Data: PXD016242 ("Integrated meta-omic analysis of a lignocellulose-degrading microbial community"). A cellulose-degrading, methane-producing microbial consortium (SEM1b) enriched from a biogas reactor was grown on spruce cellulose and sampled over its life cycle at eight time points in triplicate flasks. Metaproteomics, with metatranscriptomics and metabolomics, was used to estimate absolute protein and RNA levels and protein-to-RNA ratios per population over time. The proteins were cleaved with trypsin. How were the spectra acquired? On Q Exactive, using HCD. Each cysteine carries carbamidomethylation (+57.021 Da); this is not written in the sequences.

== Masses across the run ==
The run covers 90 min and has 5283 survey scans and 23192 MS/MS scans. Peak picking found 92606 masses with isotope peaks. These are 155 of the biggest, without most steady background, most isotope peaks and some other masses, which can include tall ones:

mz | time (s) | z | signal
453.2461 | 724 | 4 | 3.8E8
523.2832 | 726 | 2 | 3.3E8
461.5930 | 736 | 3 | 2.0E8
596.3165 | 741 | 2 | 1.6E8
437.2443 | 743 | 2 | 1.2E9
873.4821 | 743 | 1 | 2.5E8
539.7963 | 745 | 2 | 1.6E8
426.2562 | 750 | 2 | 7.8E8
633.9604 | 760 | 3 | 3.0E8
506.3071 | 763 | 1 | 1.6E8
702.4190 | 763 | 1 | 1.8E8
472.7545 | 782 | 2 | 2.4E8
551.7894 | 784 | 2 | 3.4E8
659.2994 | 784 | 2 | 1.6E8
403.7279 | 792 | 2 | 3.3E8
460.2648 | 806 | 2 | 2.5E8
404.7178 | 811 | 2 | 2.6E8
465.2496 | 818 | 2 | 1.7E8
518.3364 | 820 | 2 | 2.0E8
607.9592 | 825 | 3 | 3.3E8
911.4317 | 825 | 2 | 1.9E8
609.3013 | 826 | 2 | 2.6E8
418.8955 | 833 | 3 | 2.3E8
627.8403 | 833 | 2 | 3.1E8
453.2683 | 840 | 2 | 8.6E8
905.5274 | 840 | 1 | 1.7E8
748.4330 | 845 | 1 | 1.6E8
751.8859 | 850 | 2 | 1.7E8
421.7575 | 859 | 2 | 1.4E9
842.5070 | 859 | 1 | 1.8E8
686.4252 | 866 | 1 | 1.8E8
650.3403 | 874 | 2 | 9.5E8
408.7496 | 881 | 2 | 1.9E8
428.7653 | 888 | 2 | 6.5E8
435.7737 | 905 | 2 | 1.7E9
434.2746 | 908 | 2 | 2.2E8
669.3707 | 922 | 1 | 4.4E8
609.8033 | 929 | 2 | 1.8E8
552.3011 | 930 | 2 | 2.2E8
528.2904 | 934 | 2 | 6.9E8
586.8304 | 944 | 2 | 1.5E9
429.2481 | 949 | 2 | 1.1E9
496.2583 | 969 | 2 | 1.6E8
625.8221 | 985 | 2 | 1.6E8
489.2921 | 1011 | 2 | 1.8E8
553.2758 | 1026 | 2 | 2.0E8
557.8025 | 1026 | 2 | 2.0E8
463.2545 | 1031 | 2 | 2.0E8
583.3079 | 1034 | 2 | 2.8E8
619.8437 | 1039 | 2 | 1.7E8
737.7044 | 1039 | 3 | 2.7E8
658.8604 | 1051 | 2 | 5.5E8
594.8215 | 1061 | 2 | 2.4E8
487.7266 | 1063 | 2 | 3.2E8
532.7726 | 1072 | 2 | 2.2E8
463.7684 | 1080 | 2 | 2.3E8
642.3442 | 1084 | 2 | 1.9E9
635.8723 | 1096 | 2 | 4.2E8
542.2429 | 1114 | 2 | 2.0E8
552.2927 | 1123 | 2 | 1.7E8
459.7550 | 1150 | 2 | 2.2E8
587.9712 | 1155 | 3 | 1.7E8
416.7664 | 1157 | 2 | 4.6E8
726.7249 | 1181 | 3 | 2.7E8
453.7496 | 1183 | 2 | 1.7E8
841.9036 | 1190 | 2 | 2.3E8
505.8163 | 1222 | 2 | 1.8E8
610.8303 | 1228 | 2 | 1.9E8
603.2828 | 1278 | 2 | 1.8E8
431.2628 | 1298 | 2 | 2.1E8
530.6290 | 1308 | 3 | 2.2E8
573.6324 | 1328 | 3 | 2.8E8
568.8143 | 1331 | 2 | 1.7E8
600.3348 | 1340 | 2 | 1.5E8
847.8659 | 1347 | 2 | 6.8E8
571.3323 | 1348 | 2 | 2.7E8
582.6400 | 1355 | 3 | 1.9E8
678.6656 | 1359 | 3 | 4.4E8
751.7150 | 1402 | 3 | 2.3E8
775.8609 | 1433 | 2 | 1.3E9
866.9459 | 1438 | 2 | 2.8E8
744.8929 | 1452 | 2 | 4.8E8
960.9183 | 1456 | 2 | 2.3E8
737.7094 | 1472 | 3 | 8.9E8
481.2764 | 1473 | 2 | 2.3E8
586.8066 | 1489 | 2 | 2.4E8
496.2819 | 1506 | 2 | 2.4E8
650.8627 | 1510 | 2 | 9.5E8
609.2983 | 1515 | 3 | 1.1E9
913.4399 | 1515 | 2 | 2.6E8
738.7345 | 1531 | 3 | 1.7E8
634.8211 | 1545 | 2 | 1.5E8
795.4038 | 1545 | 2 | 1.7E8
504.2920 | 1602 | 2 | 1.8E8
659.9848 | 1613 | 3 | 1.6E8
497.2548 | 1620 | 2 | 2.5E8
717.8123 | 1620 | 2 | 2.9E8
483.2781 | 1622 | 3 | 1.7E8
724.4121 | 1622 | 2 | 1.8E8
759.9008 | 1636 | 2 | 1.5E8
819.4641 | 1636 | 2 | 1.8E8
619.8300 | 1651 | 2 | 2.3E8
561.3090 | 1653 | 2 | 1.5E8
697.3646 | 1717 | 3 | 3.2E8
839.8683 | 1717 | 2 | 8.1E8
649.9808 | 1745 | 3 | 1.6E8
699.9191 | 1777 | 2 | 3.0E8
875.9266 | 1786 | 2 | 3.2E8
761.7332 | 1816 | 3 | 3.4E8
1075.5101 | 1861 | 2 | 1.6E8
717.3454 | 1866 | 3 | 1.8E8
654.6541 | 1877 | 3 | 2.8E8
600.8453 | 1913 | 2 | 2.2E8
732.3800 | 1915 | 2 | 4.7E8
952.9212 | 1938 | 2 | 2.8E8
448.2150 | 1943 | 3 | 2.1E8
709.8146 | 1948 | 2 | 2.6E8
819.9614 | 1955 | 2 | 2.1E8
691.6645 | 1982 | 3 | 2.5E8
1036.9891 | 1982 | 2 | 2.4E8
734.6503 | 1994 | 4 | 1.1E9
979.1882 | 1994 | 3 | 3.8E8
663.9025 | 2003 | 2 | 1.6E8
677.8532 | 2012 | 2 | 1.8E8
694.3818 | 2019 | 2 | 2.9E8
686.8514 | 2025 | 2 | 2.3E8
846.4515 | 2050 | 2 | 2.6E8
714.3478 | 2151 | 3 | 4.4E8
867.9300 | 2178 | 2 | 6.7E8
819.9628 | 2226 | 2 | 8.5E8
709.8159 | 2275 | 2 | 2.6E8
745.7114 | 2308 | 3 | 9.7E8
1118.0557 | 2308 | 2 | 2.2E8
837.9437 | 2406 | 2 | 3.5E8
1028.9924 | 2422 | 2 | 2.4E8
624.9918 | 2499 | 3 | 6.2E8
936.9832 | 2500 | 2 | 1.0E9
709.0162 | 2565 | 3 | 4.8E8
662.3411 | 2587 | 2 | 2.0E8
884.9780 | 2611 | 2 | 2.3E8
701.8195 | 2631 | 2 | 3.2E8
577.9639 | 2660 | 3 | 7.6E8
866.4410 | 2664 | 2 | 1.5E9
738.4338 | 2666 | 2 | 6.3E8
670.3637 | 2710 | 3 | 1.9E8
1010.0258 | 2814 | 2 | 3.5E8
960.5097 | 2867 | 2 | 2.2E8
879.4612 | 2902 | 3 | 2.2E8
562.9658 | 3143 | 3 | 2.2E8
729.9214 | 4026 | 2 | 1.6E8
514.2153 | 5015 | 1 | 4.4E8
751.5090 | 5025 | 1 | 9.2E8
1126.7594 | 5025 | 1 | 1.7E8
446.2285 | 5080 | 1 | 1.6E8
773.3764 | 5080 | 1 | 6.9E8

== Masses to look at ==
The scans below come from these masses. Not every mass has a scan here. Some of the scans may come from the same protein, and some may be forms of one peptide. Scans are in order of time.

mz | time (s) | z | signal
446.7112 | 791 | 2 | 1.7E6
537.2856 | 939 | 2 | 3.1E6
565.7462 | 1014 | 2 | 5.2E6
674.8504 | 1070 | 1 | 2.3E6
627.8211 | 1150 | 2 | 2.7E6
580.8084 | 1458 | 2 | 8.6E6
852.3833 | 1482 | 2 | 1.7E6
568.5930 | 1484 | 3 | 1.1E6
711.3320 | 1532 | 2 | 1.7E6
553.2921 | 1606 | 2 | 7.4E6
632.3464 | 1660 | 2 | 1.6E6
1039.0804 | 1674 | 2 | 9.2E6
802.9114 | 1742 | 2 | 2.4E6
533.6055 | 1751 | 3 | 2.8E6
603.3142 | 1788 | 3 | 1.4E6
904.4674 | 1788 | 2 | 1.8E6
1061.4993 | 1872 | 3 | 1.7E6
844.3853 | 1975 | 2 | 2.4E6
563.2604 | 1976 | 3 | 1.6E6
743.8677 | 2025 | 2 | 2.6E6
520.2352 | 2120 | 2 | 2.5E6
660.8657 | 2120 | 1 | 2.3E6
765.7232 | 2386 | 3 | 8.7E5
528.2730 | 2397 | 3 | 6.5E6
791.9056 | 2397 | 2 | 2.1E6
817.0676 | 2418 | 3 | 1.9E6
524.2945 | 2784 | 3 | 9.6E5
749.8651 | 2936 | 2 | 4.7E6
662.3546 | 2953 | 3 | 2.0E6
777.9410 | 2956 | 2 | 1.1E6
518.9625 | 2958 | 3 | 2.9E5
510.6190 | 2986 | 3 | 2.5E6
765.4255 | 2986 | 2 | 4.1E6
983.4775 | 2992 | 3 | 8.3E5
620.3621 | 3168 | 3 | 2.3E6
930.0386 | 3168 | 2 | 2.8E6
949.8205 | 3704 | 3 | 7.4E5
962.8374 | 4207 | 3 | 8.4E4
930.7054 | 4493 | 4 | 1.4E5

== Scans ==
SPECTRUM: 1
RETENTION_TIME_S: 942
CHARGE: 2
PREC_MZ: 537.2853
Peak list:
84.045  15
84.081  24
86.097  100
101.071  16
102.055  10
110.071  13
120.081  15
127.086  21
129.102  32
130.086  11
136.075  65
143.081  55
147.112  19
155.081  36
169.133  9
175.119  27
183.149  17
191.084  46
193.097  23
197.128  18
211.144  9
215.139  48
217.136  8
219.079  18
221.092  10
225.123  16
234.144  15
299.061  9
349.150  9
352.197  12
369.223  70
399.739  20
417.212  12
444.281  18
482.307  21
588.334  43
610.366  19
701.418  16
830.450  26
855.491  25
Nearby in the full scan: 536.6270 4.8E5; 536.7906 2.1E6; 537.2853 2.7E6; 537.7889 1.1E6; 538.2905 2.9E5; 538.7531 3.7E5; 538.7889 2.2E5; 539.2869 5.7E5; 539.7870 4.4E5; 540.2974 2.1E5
Marked peaks: 86.097 = imm L/I, 191.084 = a2, 588.334 = y6, 129.102 = y1-H2O, 855.491 = y9, 84.081 = imm K-NH3, 399.739 = y8 2+, 147.112 = y1, 444.281 = y4, 219.079 = b2, 701.418 = y7, 234.144 = y2, 130.086 = y1-NH3
Ranked matches:
1. SMGPIGSPISK 99%

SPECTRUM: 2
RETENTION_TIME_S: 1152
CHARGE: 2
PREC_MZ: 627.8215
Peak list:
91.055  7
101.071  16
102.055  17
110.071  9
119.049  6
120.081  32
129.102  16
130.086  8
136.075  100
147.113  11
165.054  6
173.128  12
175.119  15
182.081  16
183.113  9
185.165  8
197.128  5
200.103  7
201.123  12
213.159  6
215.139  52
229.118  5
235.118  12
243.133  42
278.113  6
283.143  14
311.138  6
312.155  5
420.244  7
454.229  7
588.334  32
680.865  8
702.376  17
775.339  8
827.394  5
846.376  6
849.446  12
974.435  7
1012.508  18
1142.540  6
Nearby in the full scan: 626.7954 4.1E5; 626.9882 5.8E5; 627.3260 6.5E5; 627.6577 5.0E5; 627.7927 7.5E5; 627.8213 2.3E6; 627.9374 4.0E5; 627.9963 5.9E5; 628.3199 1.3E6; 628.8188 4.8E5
Marked peaks: 136.075 = imm Y, 215.139 = a2, 243.133 = b2, 588.334 = y6, 120.081 = imm F, 1012.508 = y9, 702.376 = y7, 102.055 = imm E, 129.102 = y1-H2O, 283.143 = internal-YF-CO, 849.446 = y8, 147.113 = y1, 130.086 = y1-NH3, 420.244 = y4, 311.138 = internal-YF
Ranked matches:
1. LEYFNPASSVK 99%

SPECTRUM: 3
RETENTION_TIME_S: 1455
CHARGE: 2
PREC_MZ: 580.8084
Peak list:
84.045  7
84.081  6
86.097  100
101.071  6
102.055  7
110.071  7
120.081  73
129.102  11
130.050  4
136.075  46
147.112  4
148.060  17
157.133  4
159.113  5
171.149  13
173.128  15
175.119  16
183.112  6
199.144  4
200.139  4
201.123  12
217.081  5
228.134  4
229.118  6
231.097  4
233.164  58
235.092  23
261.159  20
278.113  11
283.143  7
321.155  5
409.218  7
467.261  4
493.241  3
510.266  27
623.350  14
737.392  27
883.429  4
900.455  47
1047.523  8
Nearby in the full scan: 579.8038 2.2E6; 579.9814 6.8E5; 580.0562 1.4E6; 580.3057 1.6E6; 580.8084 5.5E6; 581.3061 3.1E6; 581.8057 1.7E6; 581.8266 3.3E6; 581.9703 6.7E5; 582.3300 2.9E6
Marked peaks: 86.097 = imm L/I, 120.081 = imm F, 233.164 = a2, 900.455 = y7, 136.075 = imm Y, 737.392 = y6, 510.266 = y4, 261.159 = b2, 175.119 = y1, 623.350 = y5, 278.113 = internal-YN, 1047.523 = y8, 409.218 = y3, 321.155 = y2-NH3, 228.134 = internal-NI, 200.139 = internal-NI-CO, 883.429 = y7-NH3, 493.241 = y4-NH3
Ranked matches:
1. LFYNITAYR 99%

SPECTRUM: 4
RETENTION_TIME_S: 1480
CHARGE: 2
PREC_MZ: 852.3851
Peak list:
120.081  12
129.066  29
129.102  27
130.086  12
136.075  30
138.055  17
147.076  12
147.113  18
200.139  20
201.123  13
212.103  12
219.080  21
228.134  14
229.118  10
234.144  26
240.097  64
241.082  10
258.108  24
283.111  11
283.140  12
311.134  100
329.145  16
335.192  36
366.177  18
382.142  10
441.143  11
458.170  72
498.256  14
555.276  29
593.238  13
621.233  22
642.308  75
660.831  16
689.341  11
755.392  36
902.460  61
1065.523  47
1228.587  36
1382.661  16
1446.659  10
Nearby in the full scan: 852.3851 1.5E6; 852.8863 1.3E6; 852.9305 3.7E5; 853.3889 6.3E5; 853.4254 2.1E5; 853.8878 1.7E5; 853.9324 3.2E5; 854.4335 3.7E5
Marked peaks: 311.134 = b3-H2O, 642.308 = y6, 458.170 = b4-H2O, 240.097 = b2-H2O, 902.460 = y8, 1065.523 = y9, 335.192 = y3, 1228.587 = y10, 755.392 = y7, 136.075 = imm Y, 555.276 = y5, 129.102 = y1-H2O, 234.144 = y2, 258.108 = b2, 621.233 = b5-H2O, 219.080 = internal-AM(+15.99), 147.113 = y1, 329.145 = b3, 1382.661 = y12-CH4SO, 498.256 = y4, 201.123 = internal-IS, 130.086 = y1-NH3, 120.081 = imm F, 382.142 = internal-AM(+15.99)Y, 241.082 = b2-NH3, 1446.659 = y12
Ranked matches:
1. EQAM(+15.99)YYFISGYTSK 99%

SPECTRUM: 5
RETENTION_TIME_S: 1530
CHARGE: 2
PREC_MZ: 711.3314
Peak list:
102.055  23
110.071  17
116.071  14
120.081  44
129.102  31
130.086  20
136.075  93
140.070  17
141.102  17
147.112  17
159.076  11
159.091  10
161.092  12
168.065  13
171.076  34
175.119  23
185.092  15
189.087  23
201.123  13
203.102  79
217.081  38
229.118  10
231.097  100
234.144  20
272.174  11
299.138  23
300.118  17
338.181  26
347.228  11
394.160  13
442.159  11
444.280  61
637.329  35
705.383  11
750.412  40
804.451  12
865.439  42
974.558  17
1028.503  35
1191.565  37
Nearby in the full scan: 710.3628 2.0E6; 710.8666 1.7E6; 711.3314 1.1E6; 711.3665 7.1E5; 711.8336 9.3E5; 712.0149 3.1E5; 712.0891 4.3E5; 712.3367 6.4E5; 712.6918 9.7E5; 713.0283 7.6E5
Marked peaks: 231.097 = b2, 136.075 = imm Y, 203.102 = a2, 865.439 = y7, 750.412 = y6, 1191.565 = y9, 637.329 = y5, 1028.503 = y8, 338.181 = y2, 102.055 = imm E, 175.119 = y1, 201.123 = internal-DL-CO, 394.160 = b3, 442.159 = internal-YYD, 229.118 = internal-DL
Ranked matches:
1. TEYYDLGLEYR 99%

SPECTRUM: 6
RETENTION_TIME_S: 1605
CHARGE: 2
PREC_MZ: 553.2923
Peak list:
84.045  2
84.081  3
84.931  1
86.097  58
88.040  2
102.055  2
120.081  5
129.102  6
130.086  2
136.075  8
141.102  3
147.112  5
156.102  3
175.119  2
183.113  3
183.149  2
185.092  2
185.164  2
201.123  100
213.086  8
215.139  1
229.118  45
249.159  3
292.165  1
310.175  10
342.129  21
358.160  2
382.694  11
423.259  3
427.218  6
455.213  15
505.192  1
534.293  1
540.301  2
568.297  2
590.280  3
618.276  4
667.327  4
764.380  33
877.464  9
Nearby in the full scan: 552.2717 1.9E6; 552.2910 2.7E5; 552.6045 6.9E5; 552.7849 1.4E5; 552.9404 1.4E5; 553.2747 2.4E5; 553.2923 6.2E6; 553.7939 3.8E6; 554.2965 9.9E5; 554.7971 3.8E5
Marked peaks: 201.123 = a2, 86.097 = imm L/I, 229.118 = b2, 764.380 = y6, 342.129 = internal-PDE, 455.213 = internal-LPDE, 382.694 = y6 2+, 310.175 = y2, 877.464 = y7, 213.086 = internal-PD, 136.075 = imm Y, 129.102 = y1-H2O, 147.112 = y1, 667.327 = y5, 618.276 = internal-PDEIY, 423.259 = y3, 84.081 = imm K-NH3, 88.040 = a1, 130.086 = y1-NH3, 358.160 = internal-DEI, 84.045 = imm E-H2O, 102.055 = imm E, 185.092 = internal-PD-CO, 534.293 = y4-H2O, 292.165 = y2-H2O
Ranked matches:
1. DILPDEIYK 95%

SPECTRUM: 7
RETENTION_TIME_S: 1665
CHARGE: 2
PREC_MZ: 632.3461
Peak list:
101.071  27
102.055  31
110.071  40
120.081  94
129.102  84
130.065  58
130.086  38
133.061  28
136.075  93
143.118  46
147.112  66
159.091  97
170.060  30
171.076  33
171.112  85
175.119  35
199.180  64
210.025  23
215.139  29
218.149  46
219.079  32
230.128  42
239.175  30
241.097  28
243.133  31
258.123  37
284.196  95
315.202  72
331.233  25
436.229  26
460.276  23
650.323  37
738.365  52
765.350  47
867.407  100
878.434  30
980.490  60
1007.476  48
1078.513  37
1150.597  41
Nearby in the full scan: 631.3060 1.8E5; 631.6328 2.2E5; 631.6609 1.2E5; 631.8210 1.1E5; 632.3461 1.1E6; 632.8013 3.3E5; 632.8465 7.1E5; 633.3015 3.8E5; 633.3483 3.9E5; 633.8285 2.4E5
Marked peaks: 867.407 = y7, 284.196 = b3, 136.075 = imm Y, 171.112 = b2, 129.102 = y1-H2O, 147.112 = y1, 980.490 = y8, 738.365 = y6, 143.118 = a2, 218.149 = y2, 1150.597 = y10, 130.086 = y1-NH3, 102.055 = imm E, 331.233 = y3, 460.276 = y4
Ranked matches:
1. IGLIEYDELAK 99%

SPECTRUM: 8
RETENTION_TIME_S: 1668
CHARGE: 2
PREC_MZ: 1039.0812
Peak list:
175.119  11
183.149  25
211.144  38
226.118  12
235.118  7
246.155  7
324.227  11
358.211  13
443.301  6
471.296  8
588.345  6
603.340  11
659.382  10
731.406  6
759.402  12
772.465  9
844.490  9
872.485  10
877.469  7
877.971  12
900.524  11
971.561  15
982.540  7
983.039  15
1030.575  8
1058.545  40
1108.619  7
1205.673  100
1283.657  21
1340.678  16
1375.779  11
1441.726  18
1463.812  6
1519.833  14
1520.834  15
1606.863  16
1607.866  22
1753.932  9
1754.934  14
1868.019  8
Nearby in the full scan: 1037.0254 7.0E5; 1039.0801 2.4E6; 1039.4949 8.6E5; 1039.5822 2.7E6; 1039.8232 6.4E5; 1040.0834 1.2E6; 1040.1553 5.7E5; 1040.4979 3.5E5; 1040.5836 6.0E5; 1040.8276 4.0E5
Marked peaks: 1205.673 = y11, 211.144 = b2, 183.149 = a2, 1607.866 = y16 iso1, 1606.863 = y16, 983.039 = y19 2+ iso1, 971.561 = y9, 1520.834 = b15 iso1, 1754.934 = y17 iso1, 1519.833 = b15, 358.211 = internal-PIF, 877.971 = y17 2+ iso1, 759.402 = b8, 900.524 = y8, 175.119 = y1, 324.227 = b3, 603.340 = y11 2+, 1375.779 = y13, 872.485 = b9, 659.382 = y6, 1753.932 = y17, 844.490 = a9, 772.465 = y7, 1030.575 = p-NH3 2+, 471.296 = b4, 235.118 = internal-PH, 1108.619 = y10, 877.469 = y17 2+, 982.540 = y19 2+, 246.155 = y2, 443.301 = a4, 731.406 = a8
Ranked matches:
1. LPIFSGSGLPHAQLTAQIAR 75%

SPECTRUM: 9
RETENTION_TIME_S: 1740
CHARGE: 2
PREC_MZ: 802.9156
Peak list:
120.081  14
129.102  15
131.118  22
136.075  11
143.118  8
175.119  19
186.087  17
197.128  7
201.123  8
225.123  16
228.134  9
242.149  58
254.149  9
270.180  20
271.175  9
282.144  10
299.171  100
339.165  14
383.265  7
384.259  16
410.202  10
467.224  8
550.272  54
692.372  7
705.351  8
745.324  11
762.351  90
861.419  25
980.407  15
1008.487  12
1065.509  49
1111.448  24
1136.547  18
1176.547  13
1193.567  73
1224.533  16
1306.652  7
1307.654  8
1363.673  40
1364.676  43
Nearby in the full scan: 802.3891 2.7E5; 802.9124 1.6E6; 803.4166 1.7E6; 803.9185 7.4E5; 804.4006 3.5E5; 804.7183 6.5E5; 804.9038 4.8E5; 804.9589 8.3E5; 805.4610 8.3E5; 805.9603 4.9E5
Marked peaks: 299.171 = b3, 762.351 = y6, 1193.567 = y11, 242.149 = b2, 550.272 = y4, 1065.509 = y9, 1364.676 = y13 iso1, 1363.673 = y13, 861.419 = y7, 175.119 = y1, 1136.547 = y10, 186.087 = internal-QG, 225.123 = b2-NH3, 120.081 = imm F, 1176.547 = y11-NH3, 1008.487 = y8, 745.324 = y6-NH3, 282.144 = b3-NH3, 271.175 = a3, 228.134 = internal-GIG, 1307.654 = y12 iso1, 197.128 = internal-VP, 1306.652 = y12
Ranked matches:
1. IQGIGAGFVPDNFNR 99%

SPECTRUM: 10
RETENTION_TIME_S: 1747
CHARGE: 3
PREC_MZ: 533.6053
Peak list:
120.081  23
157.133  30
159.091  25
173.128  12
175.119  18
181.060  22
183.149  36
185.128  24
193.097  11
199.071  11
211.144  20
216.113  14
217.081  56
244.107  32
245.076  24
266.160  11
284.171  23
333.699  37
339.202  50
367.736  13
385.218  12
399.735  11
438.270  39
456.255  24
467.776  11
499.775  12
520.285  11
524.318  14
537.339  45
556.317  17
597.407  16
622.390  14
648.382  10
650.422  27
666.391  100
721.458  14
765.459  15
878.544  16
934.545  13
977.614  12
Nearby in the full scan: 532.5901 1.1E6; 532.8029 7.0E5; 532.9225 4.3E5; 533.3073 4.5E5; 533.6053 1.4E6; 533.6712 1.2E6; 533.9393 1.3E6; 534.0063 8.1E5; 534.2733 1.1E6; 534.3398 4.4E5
Marked peaks: 217.081 = a2, 159.091 = imm W, 245.076 = b2, 175.119 = y1, 556.317 = y9 2+, 597.407 = y5-CH4SO, 524.318 = y9-CH4SO 2+, 934.545 = y8-CH4SO, 367.736 = y6-CH4SO 2+, 499.775 = y8 2+, 467.776 = y8-CH4SO 2+, 399.735 = y6 2+
Ranked matches:
1. DEGWLAEHM(+15.99)LILR 90%

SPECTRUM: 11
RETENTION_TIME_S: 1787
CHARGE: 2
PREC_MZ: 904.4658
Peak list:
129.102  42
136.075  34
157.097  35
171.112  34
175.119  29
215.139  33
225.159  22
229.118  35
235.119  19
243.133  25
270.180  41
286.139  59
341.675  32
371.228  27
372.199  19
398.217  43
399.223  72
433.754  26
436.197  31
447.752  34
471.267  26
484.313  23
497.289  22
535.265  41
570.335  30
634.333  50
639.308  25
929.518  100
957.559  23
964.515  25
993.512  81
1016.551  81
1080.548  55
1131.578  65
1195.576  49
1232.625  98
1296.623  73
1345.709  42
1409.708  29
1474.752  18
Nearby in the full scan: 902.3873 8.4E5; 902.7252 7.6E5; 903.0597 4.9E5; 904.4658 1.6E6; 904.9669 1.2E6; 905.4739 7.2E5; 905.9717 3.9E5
Marked peaks: 929.518 = y8-CH4SO, 1232.625 = y11-CH4SO, 1016.551 = y9-CH4SO, 993.512 = y8, 1296.623 = y11, 399.223 = b4, 1131.578 = y10-CH4SO, 286.139 = internal-GVE, 1080.548 = y9, 634.333 = y5, 1195.576 = y10, 1345.709 = y12-CH4SO, 535.265 = y4, 270.180 = b3, 171.112 = b2, 136.075 = imm Y, 436.197 = y3, 570.335 = y5-CH4SO, 175.119 = y1, 1409.708 = y12, 371.228 = a4, 471.267 = y4-CH4SO, 372.199 = y3-CH4SO, 1474.752 = y13-CH4SO
Ranked matches:
1. IGVELTDSPYVVVNM(+15.99)R 99%

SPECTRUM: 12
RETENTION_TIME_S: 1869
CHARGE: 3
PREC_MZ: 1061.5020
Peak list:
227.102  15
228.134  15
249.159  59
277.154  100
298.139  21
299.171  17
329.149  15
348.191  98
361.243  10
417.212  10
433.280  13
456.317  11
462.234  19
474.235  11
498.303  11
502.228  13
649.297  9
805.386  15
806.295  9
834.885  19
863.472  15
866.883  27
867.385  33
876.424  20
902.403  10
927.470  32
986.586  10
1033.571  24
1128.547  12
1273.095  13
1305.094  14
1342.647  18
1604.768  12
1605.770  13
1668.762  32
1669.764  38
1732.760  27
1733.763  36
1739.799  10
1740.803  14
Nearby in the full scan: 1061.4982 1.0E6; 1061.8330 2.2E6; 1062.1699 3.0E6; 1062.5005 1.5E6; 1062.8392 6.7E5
Marked peaks: 277.154 = b2, 348.191 = b3, 249.159 = a2, 1669.764 = y16-CH4SO iso1, 1733.763 = y16 iso1, 867.385 = y16 2+ iso1, 1668.762 = y16-CH4SO, 927.470 = y8, 1732.760 = y16, 866.883 = y16 2+, 298.139 = internal-PEA, 834.885 = y16-CH4SO 2+, 462.234 = internal-YAIN, 299.171 = internal-AIN, 863.472 = y8-CH4SO, 227.102 = internal-PE, 228.134 = internal-IN, 1740.803 = y17-CH4SO iso1, 502.228 = internal-PEAGF, 1128.547 = y10, 498.303 = y4, 1739.799 = y17-CH4SO, 902.403 = y17 2+, 361.243 = y3, 649.297 = internal-PEAGFF
Ranked matches:
1. LYAINPEAGFFGVAPGTSM(+15.99)DSNPNAM(+15.99)HTIK 90%

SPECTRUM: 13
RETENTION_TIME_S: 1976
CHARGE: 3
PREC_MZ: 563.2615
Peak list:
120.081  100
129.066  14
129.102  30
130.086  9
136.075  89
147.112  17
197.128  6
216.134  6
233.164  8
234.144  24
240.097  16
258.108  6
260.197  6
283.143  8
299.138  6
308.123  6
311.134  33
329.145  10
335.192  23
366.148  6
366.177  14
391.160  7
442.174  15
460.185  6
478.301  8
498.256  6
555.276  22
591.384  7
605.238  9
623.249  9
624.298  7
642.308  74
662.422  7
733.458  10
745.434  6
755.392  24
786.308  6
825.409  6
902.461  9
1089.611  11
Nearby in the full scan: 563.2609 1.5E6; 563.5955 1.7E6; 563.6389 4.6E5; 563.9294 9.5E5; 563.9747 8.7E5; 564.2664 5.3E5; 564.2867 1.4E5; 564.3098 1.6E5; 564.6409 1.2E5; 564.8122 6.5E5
Against scan 4, this peptide measures about 15.99 Da lighter. Recurring here: that scan's y1, y2, y3, y4, y5, y6, y7 and y8.
Marked peaks: 120.081 = imm F, 136.075 = imm Y, 642.308 = y6, 311.134 = b3-H2O, 129.102 = y1-H2O, 755.392 = y7, 234.144 = y2, 335.192 = y3, 555.276 = y5, 147.112 = y1, 240.097 = b2-H2O, 442.174 = b4-H2O, 329.145 = b3, 130.086 = y1-NH3, 902.461 = y8, 623.249 = b5, 605.238 = b5-H2O, 624.298 = y6-H2O, 308.123 = internal-SGY, 786.308 = b6, 366.148 = internal-AMY, 460.185 = b4, 258.108 = b2, 216.134 = y2-H2O, 498.256 = y4
Ranked matches:
1. EQAMYYFISGYTSK 99%

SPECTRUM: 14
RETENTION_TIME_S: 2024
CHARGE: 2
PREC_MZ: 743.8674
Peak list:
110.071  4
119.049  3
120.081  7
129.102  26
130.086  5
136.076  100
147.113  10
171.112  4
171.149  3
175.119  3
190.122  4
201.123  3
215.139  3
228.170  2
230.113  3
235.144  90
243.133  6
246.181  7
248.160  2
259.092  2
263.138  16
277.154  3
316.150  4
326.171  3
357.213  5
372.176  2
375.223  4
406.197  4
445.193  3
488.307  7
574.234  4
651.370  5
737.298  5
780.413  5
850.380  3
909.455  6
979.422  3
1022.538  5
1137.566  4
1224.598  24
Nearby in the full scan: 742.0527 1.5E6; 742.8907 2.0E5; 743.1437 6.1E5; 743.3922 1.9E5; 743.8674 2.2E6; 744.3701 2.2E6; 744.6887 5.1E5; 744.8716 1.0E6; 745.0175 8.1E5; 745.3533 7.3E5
Marked peaks: 136.076 = imm Y, 235.144 = a2, 129.102 = y1-H2O, 1224.598 = y10, 263.138 = b2, 147.113 = y1, 246.181 = y2, 488.307 = y4, 909.455 = y7, 243.133 = internal-LE, 130.086 = y1-NH3, 357.213 = y3-H2O, 651.370 = y5, 780.413 = y6, 1022.538 = y8, 375.223 = y3, 316.150 = internal-SDL, 1137.566 = y9, 406.197 = internal-EYL, 215.139 = internal-LE-CO, 277.154 = internal-YL, 445.193 = internal-SDLE, 259.092 = internal-EE, 372.176 = internal-LEE, 228.170 = y2-H2O
Ranked matches:
1. YVSDLEEYLEVK 99%

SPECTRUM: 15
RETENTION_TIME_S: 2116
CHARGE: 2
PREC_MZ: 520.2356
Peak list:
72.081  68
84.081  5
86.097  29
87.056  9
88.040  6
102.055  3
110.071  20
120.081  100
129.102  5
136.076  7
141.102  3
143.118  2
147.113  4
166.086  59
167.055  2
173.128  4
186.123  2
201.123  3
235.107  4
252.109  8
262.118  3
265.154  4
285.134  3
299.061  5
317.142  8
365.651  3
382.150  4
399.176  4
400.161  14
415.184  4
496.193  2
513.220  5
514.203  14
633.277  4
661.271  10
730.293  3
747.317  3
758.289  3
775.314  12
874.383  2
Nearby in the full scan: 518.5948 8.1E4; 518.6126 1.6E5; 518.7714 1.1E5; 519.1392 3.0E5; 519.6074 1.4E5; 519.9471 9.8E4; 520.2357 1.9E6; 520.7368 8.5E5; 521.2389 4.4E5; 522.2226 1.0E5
Marked peaks: none
Ranked matches: no confident match

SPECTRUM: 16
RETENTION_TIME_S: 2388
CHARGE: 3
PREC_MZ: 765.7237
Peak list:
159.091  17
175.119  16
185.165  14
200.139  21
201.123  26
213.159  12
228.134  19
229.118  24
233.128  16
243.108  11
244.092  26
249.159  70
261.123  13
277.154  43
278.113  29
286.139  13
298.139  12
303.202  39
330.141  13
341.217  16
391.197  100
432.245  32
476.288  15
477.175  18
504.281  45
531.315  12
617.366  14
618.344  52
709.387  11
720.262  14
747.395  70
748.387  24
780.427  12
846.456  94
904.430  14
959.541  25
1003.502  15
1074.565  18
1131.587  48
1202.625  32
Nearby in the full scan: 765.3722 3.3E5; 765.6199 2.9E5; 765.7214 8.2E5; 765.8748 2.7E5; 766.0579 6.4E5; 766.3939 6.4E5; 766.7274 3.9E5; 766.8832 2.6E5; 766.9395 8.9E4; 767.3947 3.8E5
Marked peaks: 391.197 = b3, 846.456 = y8, 747.395 = y7, 249.159 = a2, 618.344 = y6, 1131.587 = y11, 504.281 = b4, 277.154 = b2, 303.202 = y3, 1202.625 = y12, 432.245 = y4, 278.113 = internal-YN, 244.092 = internal-AGD, 201.123 = internal-LS, 959.541 = y9, 229.118 = internal-DI, 200.139 = internal-NL-CO, 228.134 = internal-NL, 1074.565 = y10, 477.175 = internal-SNQM(+15.99), 341.217 = internal-NLL, 476.288 = a4, 617.366 = b5, 185.165 = internal-IV-CO, 330.141 = internal-SNQ, 286.139 = internal-GDI, 531.315 = y5, 213.159 = internal-IV, 243.108 = internal-NQ
Ranked matches:
1. IYNLLSNQM(+15.99)AGDIVESVEGVK 99%

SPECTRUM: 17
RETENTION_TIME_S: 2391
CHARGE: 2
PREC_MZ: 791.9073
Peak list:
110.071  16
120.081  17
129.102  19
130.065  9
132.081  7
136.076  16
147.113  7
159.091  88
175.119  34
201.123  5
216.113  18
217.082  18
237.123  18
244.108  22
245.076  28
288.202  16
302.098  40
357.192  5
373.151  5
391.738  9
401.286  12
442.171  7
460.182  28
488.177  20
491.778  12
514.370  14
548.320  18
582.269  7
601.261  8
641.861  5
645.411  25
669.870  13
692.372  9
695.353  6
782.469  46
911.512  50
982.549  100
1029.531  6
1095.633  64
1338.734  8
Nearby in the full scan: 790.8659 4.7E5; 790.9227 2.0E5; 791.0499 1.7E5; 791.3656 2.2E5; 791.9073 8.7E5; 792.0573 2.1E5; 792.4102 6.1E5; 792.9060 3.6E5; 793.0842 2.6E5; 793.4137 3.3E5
Relative to scan 10, this peptide measures about 15.99 Da lighter. Recurring here: that scan's b2 and y1. Moved by the same mass, divided by the ion's charge: scan 10's y6 2+ to 391.738, y8 2+ to 491.778, y9 2+ to 548.320.
Marked peaks: 982.549 = y8, 159.091 = imm W, 1095.633 = y9, 911.512 = y7, 782.469 = y6, 302.098 = b3, 175.119 = y1, 460.182 = a4, 245.076 = b2, 645.411 = y5, 244.108 = internal-GW, 488.177 = b4, 548.320 = y9 2+, 217.082 = a2, 216.113 = internal-GW-CO, 288.202 = y2, 110.071 = imm H, 514.370 = y4, 669.870 = y11 2+, 401.286 = y3, 491.778 = y8 2+, 391.738 = y6 2+, 601.261 = b5, 1338.734 = y11, 373.151 = internal-EGW, 357.192 = internal-GWL
Ranked matches:
1. DEGWLAEHMLILR 99%

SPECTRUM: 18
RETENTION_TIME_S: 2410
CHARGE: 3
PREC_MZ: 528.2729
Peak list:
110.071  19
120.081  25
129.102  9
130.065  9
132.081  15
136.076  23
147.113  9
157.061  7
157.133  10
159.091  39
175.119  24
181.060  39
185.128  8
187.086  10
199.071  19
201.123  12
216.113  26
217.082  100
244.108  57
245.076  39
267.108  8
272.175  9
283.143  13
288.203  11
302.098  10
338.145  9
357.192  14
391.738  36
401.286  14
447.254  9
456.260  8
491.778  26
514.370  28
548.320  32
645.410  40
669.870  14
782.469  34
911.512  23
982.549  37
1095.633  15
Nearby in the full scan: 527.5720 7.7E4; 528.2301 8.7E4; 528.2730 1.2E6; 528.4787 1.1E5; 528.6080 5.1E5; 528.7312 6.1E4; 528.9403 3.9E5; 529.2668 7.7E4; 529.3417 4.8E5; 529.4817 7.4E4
The same neutral mass as scan 17, in a different charge state and at about the same time. Recurring here: scan 17's y6, y6 2+, y7, y8, y8 2+, y9, y9 2+ and y11 2+.
Marked peaks: 217.082 = a2, 244.108 = internal-GW, 645.410 = y5, 245.076 = b2, 159.091 = imm W, 982.549 = y8, 391.738 = y6 2+, 782.469 = y6, 548.320 = y9 2+, 514.370 = y4, 216.113 = internal-GW-CO, 491.778 = y8 2+, 175.119 = y1, 911.512 = y7, 110.071 = imm H, 1095.633 = y9, 401.286 = y3, 357.192 = internal-GWL, 669.870 = y11 2+, 288.203 = y2, 157.133 = internal-LA-CO, 302.098 = b3, 447.254 = y7-H2O 2+, 338.145 = internal-AEH, 185.128 = internal-LA, 456.260 = y7 2+, 267.108 = internal-EH
Ranked matches:
1. DEGWLAEHMLILR 99%

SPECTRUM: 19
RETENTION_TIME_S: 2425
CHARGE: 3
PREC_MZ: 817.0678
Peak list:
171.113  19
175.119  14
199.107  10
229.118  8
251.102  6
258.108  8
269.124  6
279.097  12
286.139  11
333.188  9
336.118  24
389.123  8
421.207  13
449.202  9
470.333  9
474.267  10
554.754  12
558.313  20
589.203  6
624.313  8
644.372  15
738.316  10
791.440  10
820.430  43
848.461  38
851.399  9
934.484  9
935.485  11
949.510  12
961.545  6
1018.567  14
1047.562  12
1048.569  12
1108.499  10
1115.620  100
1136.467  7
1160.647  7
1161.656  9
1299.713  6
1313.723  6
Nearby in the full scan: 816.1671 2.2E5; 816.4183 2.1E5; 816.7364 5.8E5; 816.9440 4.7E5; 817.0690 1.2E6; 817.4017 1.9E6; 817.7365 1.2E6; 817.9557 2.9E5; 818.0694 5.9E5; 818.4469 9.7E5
Marked peaks: 1115.620 = y11, 848.461 = y8, 336.118 = b3, 558.313 = y11 2+, 171.113 = internal-GL, 644.372 = y6, 175.119 = y1, 1018.567 = y10, 421.207 = a4, 279.097 = b2, 286.139 = internal-DGL, 199.107 = internal-PT, 791.440 = y7, 449.202 = b4, 389.123 = internal-CGGN, 229.118 = internal-VE, 1136.467 = b11, 1313.723 = y13, 251.102 = a2, 961.545 = y9, 269.124 = internal-GNP
Ranked matches:
1. YDGLVEACGGNPTPGIGFALGVER 90%
Another precursor seems to contribute: HADNSVNIQEFMIMPVGASSFR (3+, m/z 817.39): 624.313 = y6, 738.316 = b7, 820.430 = y8, 851.399 = b8, 1108.499 = b10

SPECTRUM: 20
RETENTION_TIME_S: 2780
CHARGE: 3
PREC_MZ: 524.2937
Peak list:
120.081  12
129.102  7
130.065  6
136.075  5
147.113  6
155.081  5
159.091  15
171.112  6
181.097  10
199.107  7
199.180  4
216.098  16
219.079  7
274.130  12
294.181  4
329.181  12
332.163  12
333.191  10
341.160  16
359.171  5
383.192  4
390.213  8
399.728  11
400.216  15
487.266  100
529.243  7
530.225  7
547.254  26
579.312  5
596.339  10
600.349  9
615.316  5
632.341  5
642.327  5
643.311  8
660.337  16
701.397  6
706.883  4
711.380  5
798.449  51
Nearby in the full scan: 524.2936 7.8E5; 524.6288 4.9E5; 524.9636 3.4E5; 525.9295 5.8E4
Marked peaks: 487.266 = y4, 798.449 = y7, 547.254 = b5, 216.098 = b2, 341.160 = internal-PGW, 660.337 = b6, 159.091 = imm W, 400.216 = b4, 329.181 = b3, 332.163 = internal-LAM(+15.99), 399.728 = y7 2+, 596.339 = b6-CH4SO, 181.097 = internal-PT-H2O, 333.191 = y2, 600.349 = y5, 390.213 = y3, 643.311 = b6-NH3, 529.243 = b5-H2O, 219.079 = internal-AM(+15.99), 199.107 = internal-PT, 129.102 = y1-H2O, 530.225 = b5-NH3, 147.113 = y1, 701.397 = y6, 171.112 = internal-PT-CO, 632.341 = a6, 155.081 = internal-PG, 642.327 = b6-H2O, 383.192 = b4-NH3
Ranked matches:
1. TNLAM(+15.99)LIPTIPGWK 99%

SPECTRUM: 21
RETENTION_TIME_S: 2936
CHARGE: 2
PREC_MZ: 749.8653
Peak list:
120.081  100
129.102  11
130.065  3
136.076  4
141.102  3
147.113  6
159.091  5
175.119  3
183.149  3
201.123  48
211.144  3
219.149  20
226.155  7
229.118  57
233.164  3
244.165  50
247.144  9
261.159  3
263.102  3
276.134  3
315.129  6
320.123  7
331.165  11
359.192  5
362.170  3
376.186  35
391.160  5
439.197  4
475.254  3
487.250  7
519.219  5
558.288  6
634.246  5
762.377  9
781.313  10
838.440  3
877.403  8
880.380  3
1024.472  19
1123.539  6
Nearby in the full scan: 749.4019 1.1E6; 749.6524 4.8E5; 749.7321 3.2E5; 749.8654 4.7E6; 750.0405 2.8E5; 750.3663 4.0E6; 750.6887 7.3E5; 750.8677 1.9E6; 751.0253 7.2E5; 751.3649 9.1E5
Marked peaks: 120.081 = imm F, 229.118 = b2, 244.165 = y2, 201.123 = a2, 376.186 = b3, 219.149 = internal-FV-CO, 1024.472 = y10, 129.102 = y1-H2O, 762.377 = y8, 247.144 = internal-FV, 877.403 = y9, 487.250 = y5, 320.123 = internal-FDG, 226.155 = y2-H2O, 147.113 = y1, 558.288 = y6, 315.129 = internal-AGAD, 1123.539 = y11, 391.160 = internal-DGFA, 359.192 = y3, 475.254 = b4, 362.170 = internal-VFD, 276.134 = internal-GFA, 263.102 = internal-FD, 233.164 = internal-IF-CO, 261.159 = internal-IF
Ranked matches:
1. DIFVFDGFAGADPK 99%

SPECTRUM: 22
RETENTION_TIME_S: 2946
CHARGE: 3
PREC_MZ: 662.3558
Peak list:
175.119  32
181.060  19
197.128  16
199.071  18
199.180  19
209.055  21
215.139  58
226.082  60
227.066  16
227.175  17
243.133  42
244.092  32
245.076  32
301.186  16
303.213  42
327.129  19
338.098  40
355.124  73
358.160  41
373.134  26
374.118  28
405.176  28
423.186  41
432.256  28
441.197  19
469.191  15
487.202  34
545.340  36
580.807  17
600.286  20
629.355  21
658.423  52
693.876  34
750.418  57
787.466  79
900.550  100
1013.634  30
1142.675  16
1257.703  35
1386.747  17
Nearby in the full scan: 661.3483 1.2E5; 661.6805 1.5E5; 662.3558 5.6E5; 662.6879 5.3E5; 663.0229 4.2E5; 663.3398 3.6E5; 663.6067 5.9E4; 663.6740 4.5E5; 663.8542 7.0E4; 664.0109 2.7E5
Marked peaks: none
Ranked matches: not identified

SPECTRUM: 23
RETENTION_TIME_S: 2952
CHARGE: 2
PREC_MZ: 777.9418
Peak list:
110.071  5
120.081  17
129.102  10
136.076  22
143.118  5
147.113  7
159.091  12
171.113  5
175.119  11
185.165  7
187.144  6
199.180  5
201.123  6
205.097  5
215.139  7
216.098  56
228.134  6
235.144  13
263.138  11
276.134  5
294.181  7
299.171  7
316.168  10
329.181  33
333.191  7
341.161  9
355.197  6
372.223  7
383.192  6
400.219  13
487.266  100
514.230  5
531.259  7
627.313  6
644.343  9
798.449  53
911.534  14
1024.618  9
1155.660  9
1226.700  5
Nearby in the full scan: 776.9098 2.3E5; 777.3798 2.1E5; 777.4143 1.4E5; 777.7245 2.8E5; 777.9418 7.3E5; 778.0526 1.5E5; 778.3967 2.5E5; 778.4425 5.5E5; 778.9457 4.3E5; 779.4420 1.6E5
Relative to scan 20, this peptide measures about 15.99 Da lighter. The peaks in common include that scan's b2, b3, b4, y1, y2, y4 and y7. Moved by the same mass: scan 20's b5 to 531.259, b6 to 644.343.
Marked peaks: 487.266 = y4, 216.098 = b2, 798.449 = y7, 329.181 = b3, 911.534 = y8, 400.219 = b4, 159.091 = imm W, 129.102 = y1-H2O, 316.168 = y2-NH3, 341.161 = internal-PGW, 1024.618 = y9, 644.343 = b6, 1155.660 = y10, 215.139 = internal-TI, 372.223 = a4, 299.171 = internal-NLA, 333.191 = y2, 147.113 = y1, 531.259 = b5, 383.192 = b4-NH3, 228.134 = internal-NL, 627.313 = b6-NH3, 187.144 = internal-TI-CO, 514.230 = b5-NH3, 1226.700 = y11
Ranked matches:
1. TNLAMLIPTIPGWK 99%

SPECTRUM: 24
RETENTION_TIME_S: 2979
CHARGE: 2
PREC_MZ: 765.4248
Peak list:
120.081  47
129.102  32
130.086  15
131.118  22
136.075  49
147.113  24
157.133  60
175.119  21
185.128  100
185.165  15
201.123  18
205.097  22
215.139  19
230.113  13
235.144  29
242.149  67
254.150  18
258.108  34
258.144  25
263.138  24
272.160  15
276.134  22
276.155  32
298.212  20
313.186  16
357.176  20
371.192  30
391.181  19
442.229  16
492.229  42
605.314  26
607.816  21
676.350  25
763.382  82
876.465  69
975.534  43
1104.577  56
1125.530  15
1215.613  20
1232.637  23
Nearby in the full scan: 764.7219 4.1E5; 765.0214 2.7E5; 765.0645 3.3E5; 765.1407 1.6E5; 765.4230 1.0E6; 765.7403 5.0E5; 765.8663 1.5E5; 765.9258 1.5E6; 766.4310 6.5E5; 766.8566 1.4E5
Marked peaks: 185.128 = b2, 763.382 = y7, 876.465 = y8, 242.149 = internal-IQ, 157.133 = a2, 1104.577 = y10, 975.534 = y9, 492.229 = y4, 258.108 = internal-QE, 129.102 = y1-H2O, 276.155 = y2, 371.192 = internal-IQE, 605.314 = y5, 676.350 = y6, 258.144 = y2-H2O, 147.113 = y1, 1232.637 = y11, 607.816 = y11-H2O 2+, 1215.613 = y11-NH3, 298.212 = b3, 357.176 = internal-QEV, 215.139 = internal-LT, 391.181 = y3, 201.123 = internal-IS, 254.150 = internal-ISA-H2O, 442.229 = internal-AIQE, 313.186 = internal-AIQ, 130.086 = y1-NH3, 272.160 = internal-ISA, 230.113 = internal-QE-CO
Ranked matches:
1. LAIQEVISALTDEK 99%

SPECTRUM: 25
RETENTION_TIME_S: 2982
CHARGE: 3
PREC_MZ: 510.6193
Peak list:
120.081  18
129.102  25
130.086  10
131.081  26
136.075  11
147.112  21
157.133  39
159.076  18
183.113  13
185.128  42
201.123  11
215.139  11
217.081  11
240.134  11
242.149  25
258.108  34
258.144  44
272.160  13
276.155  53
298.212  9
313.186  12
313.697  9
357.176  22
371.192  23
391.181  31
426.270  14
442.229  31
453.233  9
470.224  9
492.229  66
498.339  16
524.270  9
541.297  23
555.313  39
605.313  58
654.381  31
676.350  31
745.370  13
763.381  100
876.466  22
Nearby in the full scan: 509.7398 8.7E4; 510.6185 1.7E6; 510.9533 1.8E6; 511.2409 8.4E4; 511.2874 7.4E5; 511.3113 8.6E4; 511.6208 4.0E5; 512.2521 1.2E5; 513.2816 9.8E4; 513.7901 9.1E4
Same neutral mass as scan 24, at another charge and at about the same time. Recurring here: scan 24's y1, y2, y3, y4, y5, y6, y7 and y8.
Marked peaks: 763.381 = y7, 492.229 = y4, 605.313 = y5, 276.155 = y2, 258.144 = y2-H2O, 185.128 = b2, 157.133 = a2, 555.313 = b5, 258.108 = internal-QE, 654.381 = b6, 391.181 = y3, 676.350 = y6, 442.229 = internal-AIQE, 131.081 = internal-SA-CO, 242.149 = internal-IQ, 129.102 = y1-H2O, 371.192 = internal-IQE, 876.466 = y8, 357.176 = internal-QEV, 147.112 = y1, 159.076 = internal-SA, 426.270 = b4, 272.160 = internal-ISA, 183.113 = internal-IS-H2O, 745.370 = y7-H2O, 313.186 = internal-AIQ, 217.081 = internal-TD, 201.123 = internal-IS, 215.139 = internal-LT, 130.086 = y1-NH3, 298.212 = b3
Ranked matches:
1. LAIQEVISALTDEK 99%

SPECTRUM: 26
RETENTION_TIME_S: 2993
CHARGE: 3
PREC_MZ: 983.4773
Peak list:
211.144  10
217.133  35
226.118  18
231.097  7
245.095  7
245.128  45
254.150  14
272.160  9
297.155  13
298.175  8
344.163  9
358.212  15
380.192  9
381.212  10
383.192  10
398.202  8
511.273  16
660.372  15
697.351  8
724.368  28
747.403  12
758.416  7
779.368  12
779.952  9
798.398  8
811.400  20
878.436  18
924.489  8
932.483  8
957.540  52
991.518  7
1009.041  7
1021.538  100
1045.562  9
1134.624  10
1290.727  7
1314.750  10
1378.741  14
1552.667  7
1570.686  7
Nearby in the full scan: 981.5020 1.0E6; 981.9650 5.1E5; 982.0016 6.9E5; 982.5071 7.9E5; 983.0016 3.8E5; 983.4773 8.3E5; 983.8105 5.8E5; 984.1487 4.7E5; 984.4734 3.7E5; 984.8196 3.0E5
Marked peaks: 1021.538 = y9, 957.540 = y9-CH4SO, 245.128 = internal-PF, 217.133 = internal-PF-CO, 724.368 = y6, 811.400 = y7, 226.118 = internal-PQ, 511.273 = y9 2+, 660.372 = y6-CH4SO, 358.212 = internal-PFL, 1378.741 = y12, 254.150 = b3-H2O, 297.155 = internal-PQA, 747.403 = y7-CH4SO, 1314.750 = y12-CH4SO, 211.144 = internal-LP, 381.212 = y3, 383.192 = b4-H2O, 1134.624 = y10, 344.163 = internal-PM(+15.99)V, 272.160 = b3, 398.202 = internal-PQAT, 697.351 = b7, 298.175 = internal-PLS, 798.398 = b8, 924.489 = y8, 1552.667 = b15-H2O, 245.095 = internal-PM(+15.99), 1570.686 = b15, 231.097 = internal-TE
Ranked matches:
1. GITEPQATFSSCFGSPFLPLSPM(+15.99)VYAK 90%

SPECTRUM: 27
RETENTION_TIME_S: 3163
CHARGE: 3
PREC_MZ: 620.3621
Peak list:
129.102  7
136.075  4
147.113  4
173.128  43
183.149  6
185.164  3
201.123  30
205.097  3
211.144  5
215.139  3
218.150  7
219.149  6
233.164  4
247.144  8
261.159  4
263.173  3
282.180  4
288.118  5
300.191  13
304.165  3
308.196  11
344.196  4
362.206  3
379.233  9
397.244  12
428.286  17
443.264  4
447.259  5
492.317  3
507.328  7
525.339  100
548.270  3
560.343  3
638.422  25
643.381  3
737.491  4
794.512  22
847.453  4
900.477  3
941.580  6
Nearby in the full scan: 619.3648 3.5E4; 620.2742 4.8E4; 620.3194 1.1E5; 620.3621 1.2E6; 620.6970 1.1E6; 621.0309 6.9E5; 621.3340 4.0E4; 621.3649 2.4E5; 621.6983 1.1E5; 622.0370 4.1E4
Marked peaks: 525.339 = y5, 173.128 = a2, 201.123 = b2, 638.422 = y6, 794.512 = y8, 428.286 = y4, 300.191 = b3, 308.196 = internal-LPP, 379.233 = internal-PPIA, 247.144 = internal-VF, 129.102 = y1-H2O, 218.150 = y2, 219.149 = internal-VF-CO, 941.580 = y9, 183.149 = internal-LP-CO, 211.144 = internal-LP, 288.118 = internal-TAD, 447.259 = b4, 344.196 = internal-FLT-H2O, 233.164 = internal-FL-CO, 737.491 = y7, 282.180 = b3-H2O, 847.453 = b8, 147.113 = y1, 261.159 = internal-FL, 263.173 = y5 2+, 205.097 = internal-FG, 560.343 = b5, 362.206 = internal-FLT, 304.165 = internal-FGV, 643.381 = b6-H2O, 215.139 = internal-LT, 900.477 = b9-H2O
Ranked matches:
1. TVVFLTADAFGVLPPIAK 99%

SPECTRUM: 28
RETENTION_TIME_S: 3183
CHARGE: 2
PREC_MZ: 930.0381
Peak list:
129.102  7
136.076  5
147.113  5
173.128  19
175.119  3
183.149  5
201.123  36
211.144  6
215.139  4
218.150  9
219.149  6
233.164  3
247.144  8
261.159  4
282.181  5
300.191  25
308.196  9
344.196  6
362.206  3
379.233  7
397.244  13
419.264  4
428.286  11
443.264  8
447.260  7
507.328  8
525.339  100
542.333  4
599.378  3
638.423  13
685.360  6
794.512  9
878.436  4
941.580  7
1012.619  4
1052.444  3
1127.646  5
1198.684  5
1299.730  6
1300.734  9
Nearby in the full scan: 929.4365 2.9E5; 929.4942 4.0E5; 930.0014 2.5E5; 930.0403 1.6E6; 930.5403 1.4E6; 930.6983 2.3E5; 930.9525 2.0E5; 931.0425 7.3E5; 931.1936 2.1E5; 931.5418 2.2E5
The same neutral mass as scan 27, in a different charge state and at about the same time. Shared peaks include that scan's b4, y1, y2, y4, y5, y6, y8 and y9.
Marked peaks: 525.339 = y5, 201.123 = b2, 300.191 = b3, 173.128 = a2, 638.423 = y6, 428.286 = y4, 794.512 = y8, 308.196 = internal-LPP, 1300.734 = y13 iso1, 218.150 = y2, 247.144 = internal-VF, 379.233 = internal-PPIA, 129.102 = y1-H2O, 447.260 = b4, 941.580 = y9, 344.196 = internal-FLT-H2O, 211.144 = internal-LP, 219.149 = internal-VF-CO, 1299.730 = y13, 1127.646 = y11, 147.113 = y1, 282.181 = b3-H2O, 183.149 = internal-LP-CO, 1198.684 = y12, 215.139 = internal-LT, 261.159 = internal-FL, 542.333 = b5-H2O, 1012.619 = y10, 419.264 = a4, 233.164 = internal-FL-CO, 362.206 = internal-FLT
Ranked matches:
1. TVVFLTADAFGVLPPIAK 99%

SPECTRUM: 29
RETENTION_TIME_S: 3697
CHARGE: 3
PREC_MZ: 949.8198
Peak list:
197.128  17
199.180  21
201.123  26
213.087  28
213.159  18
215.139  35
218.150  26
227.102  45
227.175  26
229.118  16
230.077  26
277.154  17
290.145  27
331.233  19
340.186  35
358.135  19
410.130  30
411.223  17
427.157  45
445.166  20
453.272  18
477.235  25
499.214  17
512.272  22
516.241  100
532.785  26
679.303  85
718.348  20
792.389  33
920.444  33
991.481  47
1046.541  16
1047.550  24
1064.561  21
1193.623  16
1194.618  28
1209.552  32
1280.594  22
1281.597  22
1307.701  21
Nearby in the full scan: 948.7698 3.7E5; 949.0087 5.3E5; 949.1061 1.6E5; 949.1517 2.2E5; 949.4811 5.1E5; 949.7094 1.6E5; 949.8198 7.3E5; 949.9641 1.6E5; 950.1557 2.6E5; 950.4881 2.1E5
Marked peaks: 516.241 = y4, 679.303 = y5, 991.481 = y8, 227.102 = internal-PE, 340.186 = internal-LPE, 792.389 = y6, 920.444 = y7, 1209.552 = y10, 290.145 = y2, 201.123 = internal-VE-CO, 227.175 = b2, 1281.597 = y11 iso1, 1280.594 = y11, 512.272 = internal-PEIAT, 199.180 = a2, 453.272 = b4, 277.154 = internal-LY, 411.223 = internal-PEIA, 197.128 = internal-PV, 499.214 = y4-NH3, 229.118 = internal-VE
Ranked matches:
1. ILPEIATPVEN(+0.98)LYLASMAQIYPEDR 80%
2. ILPEIATPVENLYLASMAQIYPEDR picked at isotope +1 10%
Either deamidation, or the instrument picked a heavier isotope.

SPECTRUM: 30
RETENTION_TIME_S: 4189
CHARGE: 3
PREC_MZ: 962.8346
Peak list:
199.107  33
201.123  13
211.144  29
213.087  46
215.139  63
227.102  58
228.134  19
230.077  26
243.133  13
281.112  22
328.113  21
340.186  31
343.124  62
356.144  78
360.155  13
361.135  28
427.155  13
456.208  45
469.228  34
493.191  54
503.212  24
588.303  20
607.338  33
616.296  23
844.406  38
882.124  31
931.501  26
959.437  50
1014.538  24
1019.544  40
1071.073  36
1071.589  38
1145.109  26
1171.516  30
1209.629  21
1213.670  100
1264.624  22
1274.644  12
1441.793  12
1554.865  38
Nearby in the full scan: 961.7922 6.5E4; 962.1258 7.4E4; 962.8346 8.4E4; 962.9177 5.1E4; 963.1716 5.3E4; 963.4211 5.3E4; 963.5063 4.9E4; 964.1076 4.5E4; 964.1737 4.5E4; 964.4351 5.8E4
Marked peaks: 1213.670 = y11, 356.144 = internal-PEE, 215.139 = a2, 844.406 = b7, 469.228 = b4, 607.338 = y11 2+, 340.186 = b3, 882.124 = y23 3+, 1145.109 = y20 2+, 931.501 = y8, 503.212 = internal-PEEF, 1264.624 = b22 2+, 1209.629 = y21 2+, 243.133 = b2
Ranked matches:
1. ELPEEFVNDM(+15.99)ILNLPGKDIMNVLAR 40%

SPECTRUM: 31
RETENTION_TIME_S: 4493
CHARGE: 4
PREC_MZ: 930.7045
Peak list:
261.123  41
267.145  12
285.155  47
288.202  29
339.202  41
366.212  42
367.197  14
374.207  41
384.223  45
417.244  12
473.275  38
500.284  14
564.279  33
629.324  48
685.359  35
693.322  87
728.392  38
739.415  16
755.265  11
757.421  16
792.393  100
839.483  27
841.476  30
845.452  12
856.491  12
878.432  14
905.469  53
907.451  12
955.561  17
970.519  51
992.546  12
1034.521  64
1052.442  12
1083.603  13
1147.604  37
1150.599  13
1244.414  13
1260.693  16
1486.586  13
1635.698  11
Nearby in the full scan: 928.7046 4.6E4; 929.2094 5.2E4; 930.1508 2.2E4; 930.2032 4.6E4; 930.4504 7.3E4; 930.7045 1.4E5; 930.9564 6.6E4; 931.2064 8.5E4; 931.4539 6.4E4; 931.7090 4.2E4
Marked peaks: none
Ranked matches: not identified

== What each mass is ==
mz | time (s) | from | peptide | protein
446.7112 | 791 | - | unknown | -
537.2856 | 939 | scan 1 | SMGPIGSPISK | pckG
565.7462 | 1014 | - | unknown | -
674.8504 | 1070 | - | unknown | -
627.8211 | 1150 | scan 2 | LEYFNPASSVK | Cysteine synthase (A3DGI2)
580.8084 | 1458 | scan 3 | LFYNITAYR | hisS
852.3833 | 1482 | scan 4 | EQAM(+15.99)YYFISGYTSK | pckA
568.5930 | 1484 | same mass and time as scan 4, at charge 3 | EQAM(+15.99)YYFISGYTSK | pckA
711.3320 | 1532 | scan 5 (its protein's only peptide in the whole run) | TEYYDLGLEYR | icd (rests on one peptide)
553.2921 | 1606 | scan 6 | DILPDEIYK | hisS
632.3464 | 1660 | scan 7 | IGLIEYDELAK | Pyruvate:ferredoxin oxidoreductase (A3DK36)
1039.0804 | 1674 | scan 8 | LPIFSGSGLPHAQLTAQIAR (uncertain) | -
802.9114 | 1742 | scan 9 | IQGIGAGFVPDNFNR | Cysteine synthase (A3DGI2)
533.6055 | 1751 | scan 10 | DEGWLAEHM(+15.99)LILR | pckG
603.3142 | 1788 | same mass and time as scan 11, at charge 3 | IGVELTDSPYVVVNM(+15.99)R | pckG
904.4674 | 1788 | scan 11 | IGVELTDSPYVVVNM(+15.99)R | pckG
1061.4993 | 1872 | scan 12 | LYAINPEAGFFGVAPGTSM(+15.99)DSNPNAM(+15.99)HTIK | pckG
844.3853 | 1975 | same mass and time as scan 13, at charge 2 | EQAMYYFISGYTSK | pckA
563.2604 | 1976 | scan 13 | EQAMYYFISGYTSK | pckA
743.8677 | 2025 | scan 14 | YVSDLEEYLEVK | mat
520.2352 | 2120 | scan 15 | unknown | -
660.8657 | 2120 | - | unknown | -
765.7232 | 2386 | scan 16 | IYNLLSNQM(+15.99)AGDIVESVEGVK | mat
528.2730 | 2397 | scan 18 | DEGWLAEHMLILR | pckG
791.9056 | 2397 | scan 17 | DEGWLAEHMLILR | pckG
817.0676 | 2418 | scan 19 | YDGLVEACGGNPTPGIGFALGVER | hisS
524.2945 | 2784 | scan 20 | TNLAM(+15.99)LIPTIPGWK | pckG
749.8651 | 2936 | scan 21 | DIFVFDGFAGADPK | pckA
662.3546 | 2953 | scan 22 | unknown | -
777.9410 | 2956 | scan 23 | TNLAMLIPTIPGWK | pckG
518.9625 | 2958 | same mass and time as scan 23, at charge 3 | TNLAMLIPTIPGWK | pckG
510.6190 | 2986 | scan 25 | LAIQEVISALTDEK | ackA
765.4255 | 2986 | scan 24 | LAIQEVISALTDEK | ackA
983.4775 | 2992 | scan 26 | GITEPQATFSSCFGSPFLPLSPM(+15.99)VYAK | pckA
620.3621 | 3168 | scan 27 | TVVFLTADAFGVLPPIAK | pckA
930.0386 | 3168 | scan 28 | TVVFLTADAFGVLPPIAK | pckA
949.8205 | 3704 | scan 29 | ILPEIATPVEN(+0.98)LYLASMAQIYPEDR (uncertain) | Amine oxidase (A3DHC3)
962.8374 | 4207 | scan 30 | ELPEEFVNDM(+15.99)ILNLPGKDIMNVLAR (only a guess) | -
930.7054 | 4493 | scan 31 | unknown | -

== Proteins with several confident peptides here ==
- Scans 1, 10, 11, 12, 17, 18, 20 and 23: 5 peptides of Phosphoenolpyruvate carboxykinase [GTP] (pckG, A3DJE3, Acetivibrio thermocellus). These scans cover residues 124-150, 237-249, 271-284 and 303-332 of its 605 residues.
- Scans 2 and 9: 2 peptides of Cysteine synthase (Cthe_1840, A3DGI2, Acetivibrio thermocellus). These scans cover residues 37-47 and 223-237 of its 311 residues.
- Scans 3, 6 and 19: 3 peptides of Histidine--tRNA ligase (hisS, L7VQ43, Thermoclostridium stercorarium). These scans cover residues 11-19, 104-112 and 286-309 of its 425 residues.
- Scans 4, 13, 21, 26, 27 and 28: 4 peptides of Phosphoenolpyruvate carboxykinase (ATP) (pckA, F4LSR6, Tepidanaerobacter acetatoxydans). These scans cover residues 97-110, 335-352, 356-369 and 376-402 of its 535 residues.
- Scans 14 and 16: 2 peptides of S-adenosylmethionine synthase (mat, O27429, Methanothermobacter thermautotrophicus). These scans cover residues 219-230 and 316-336 of its 401 residues.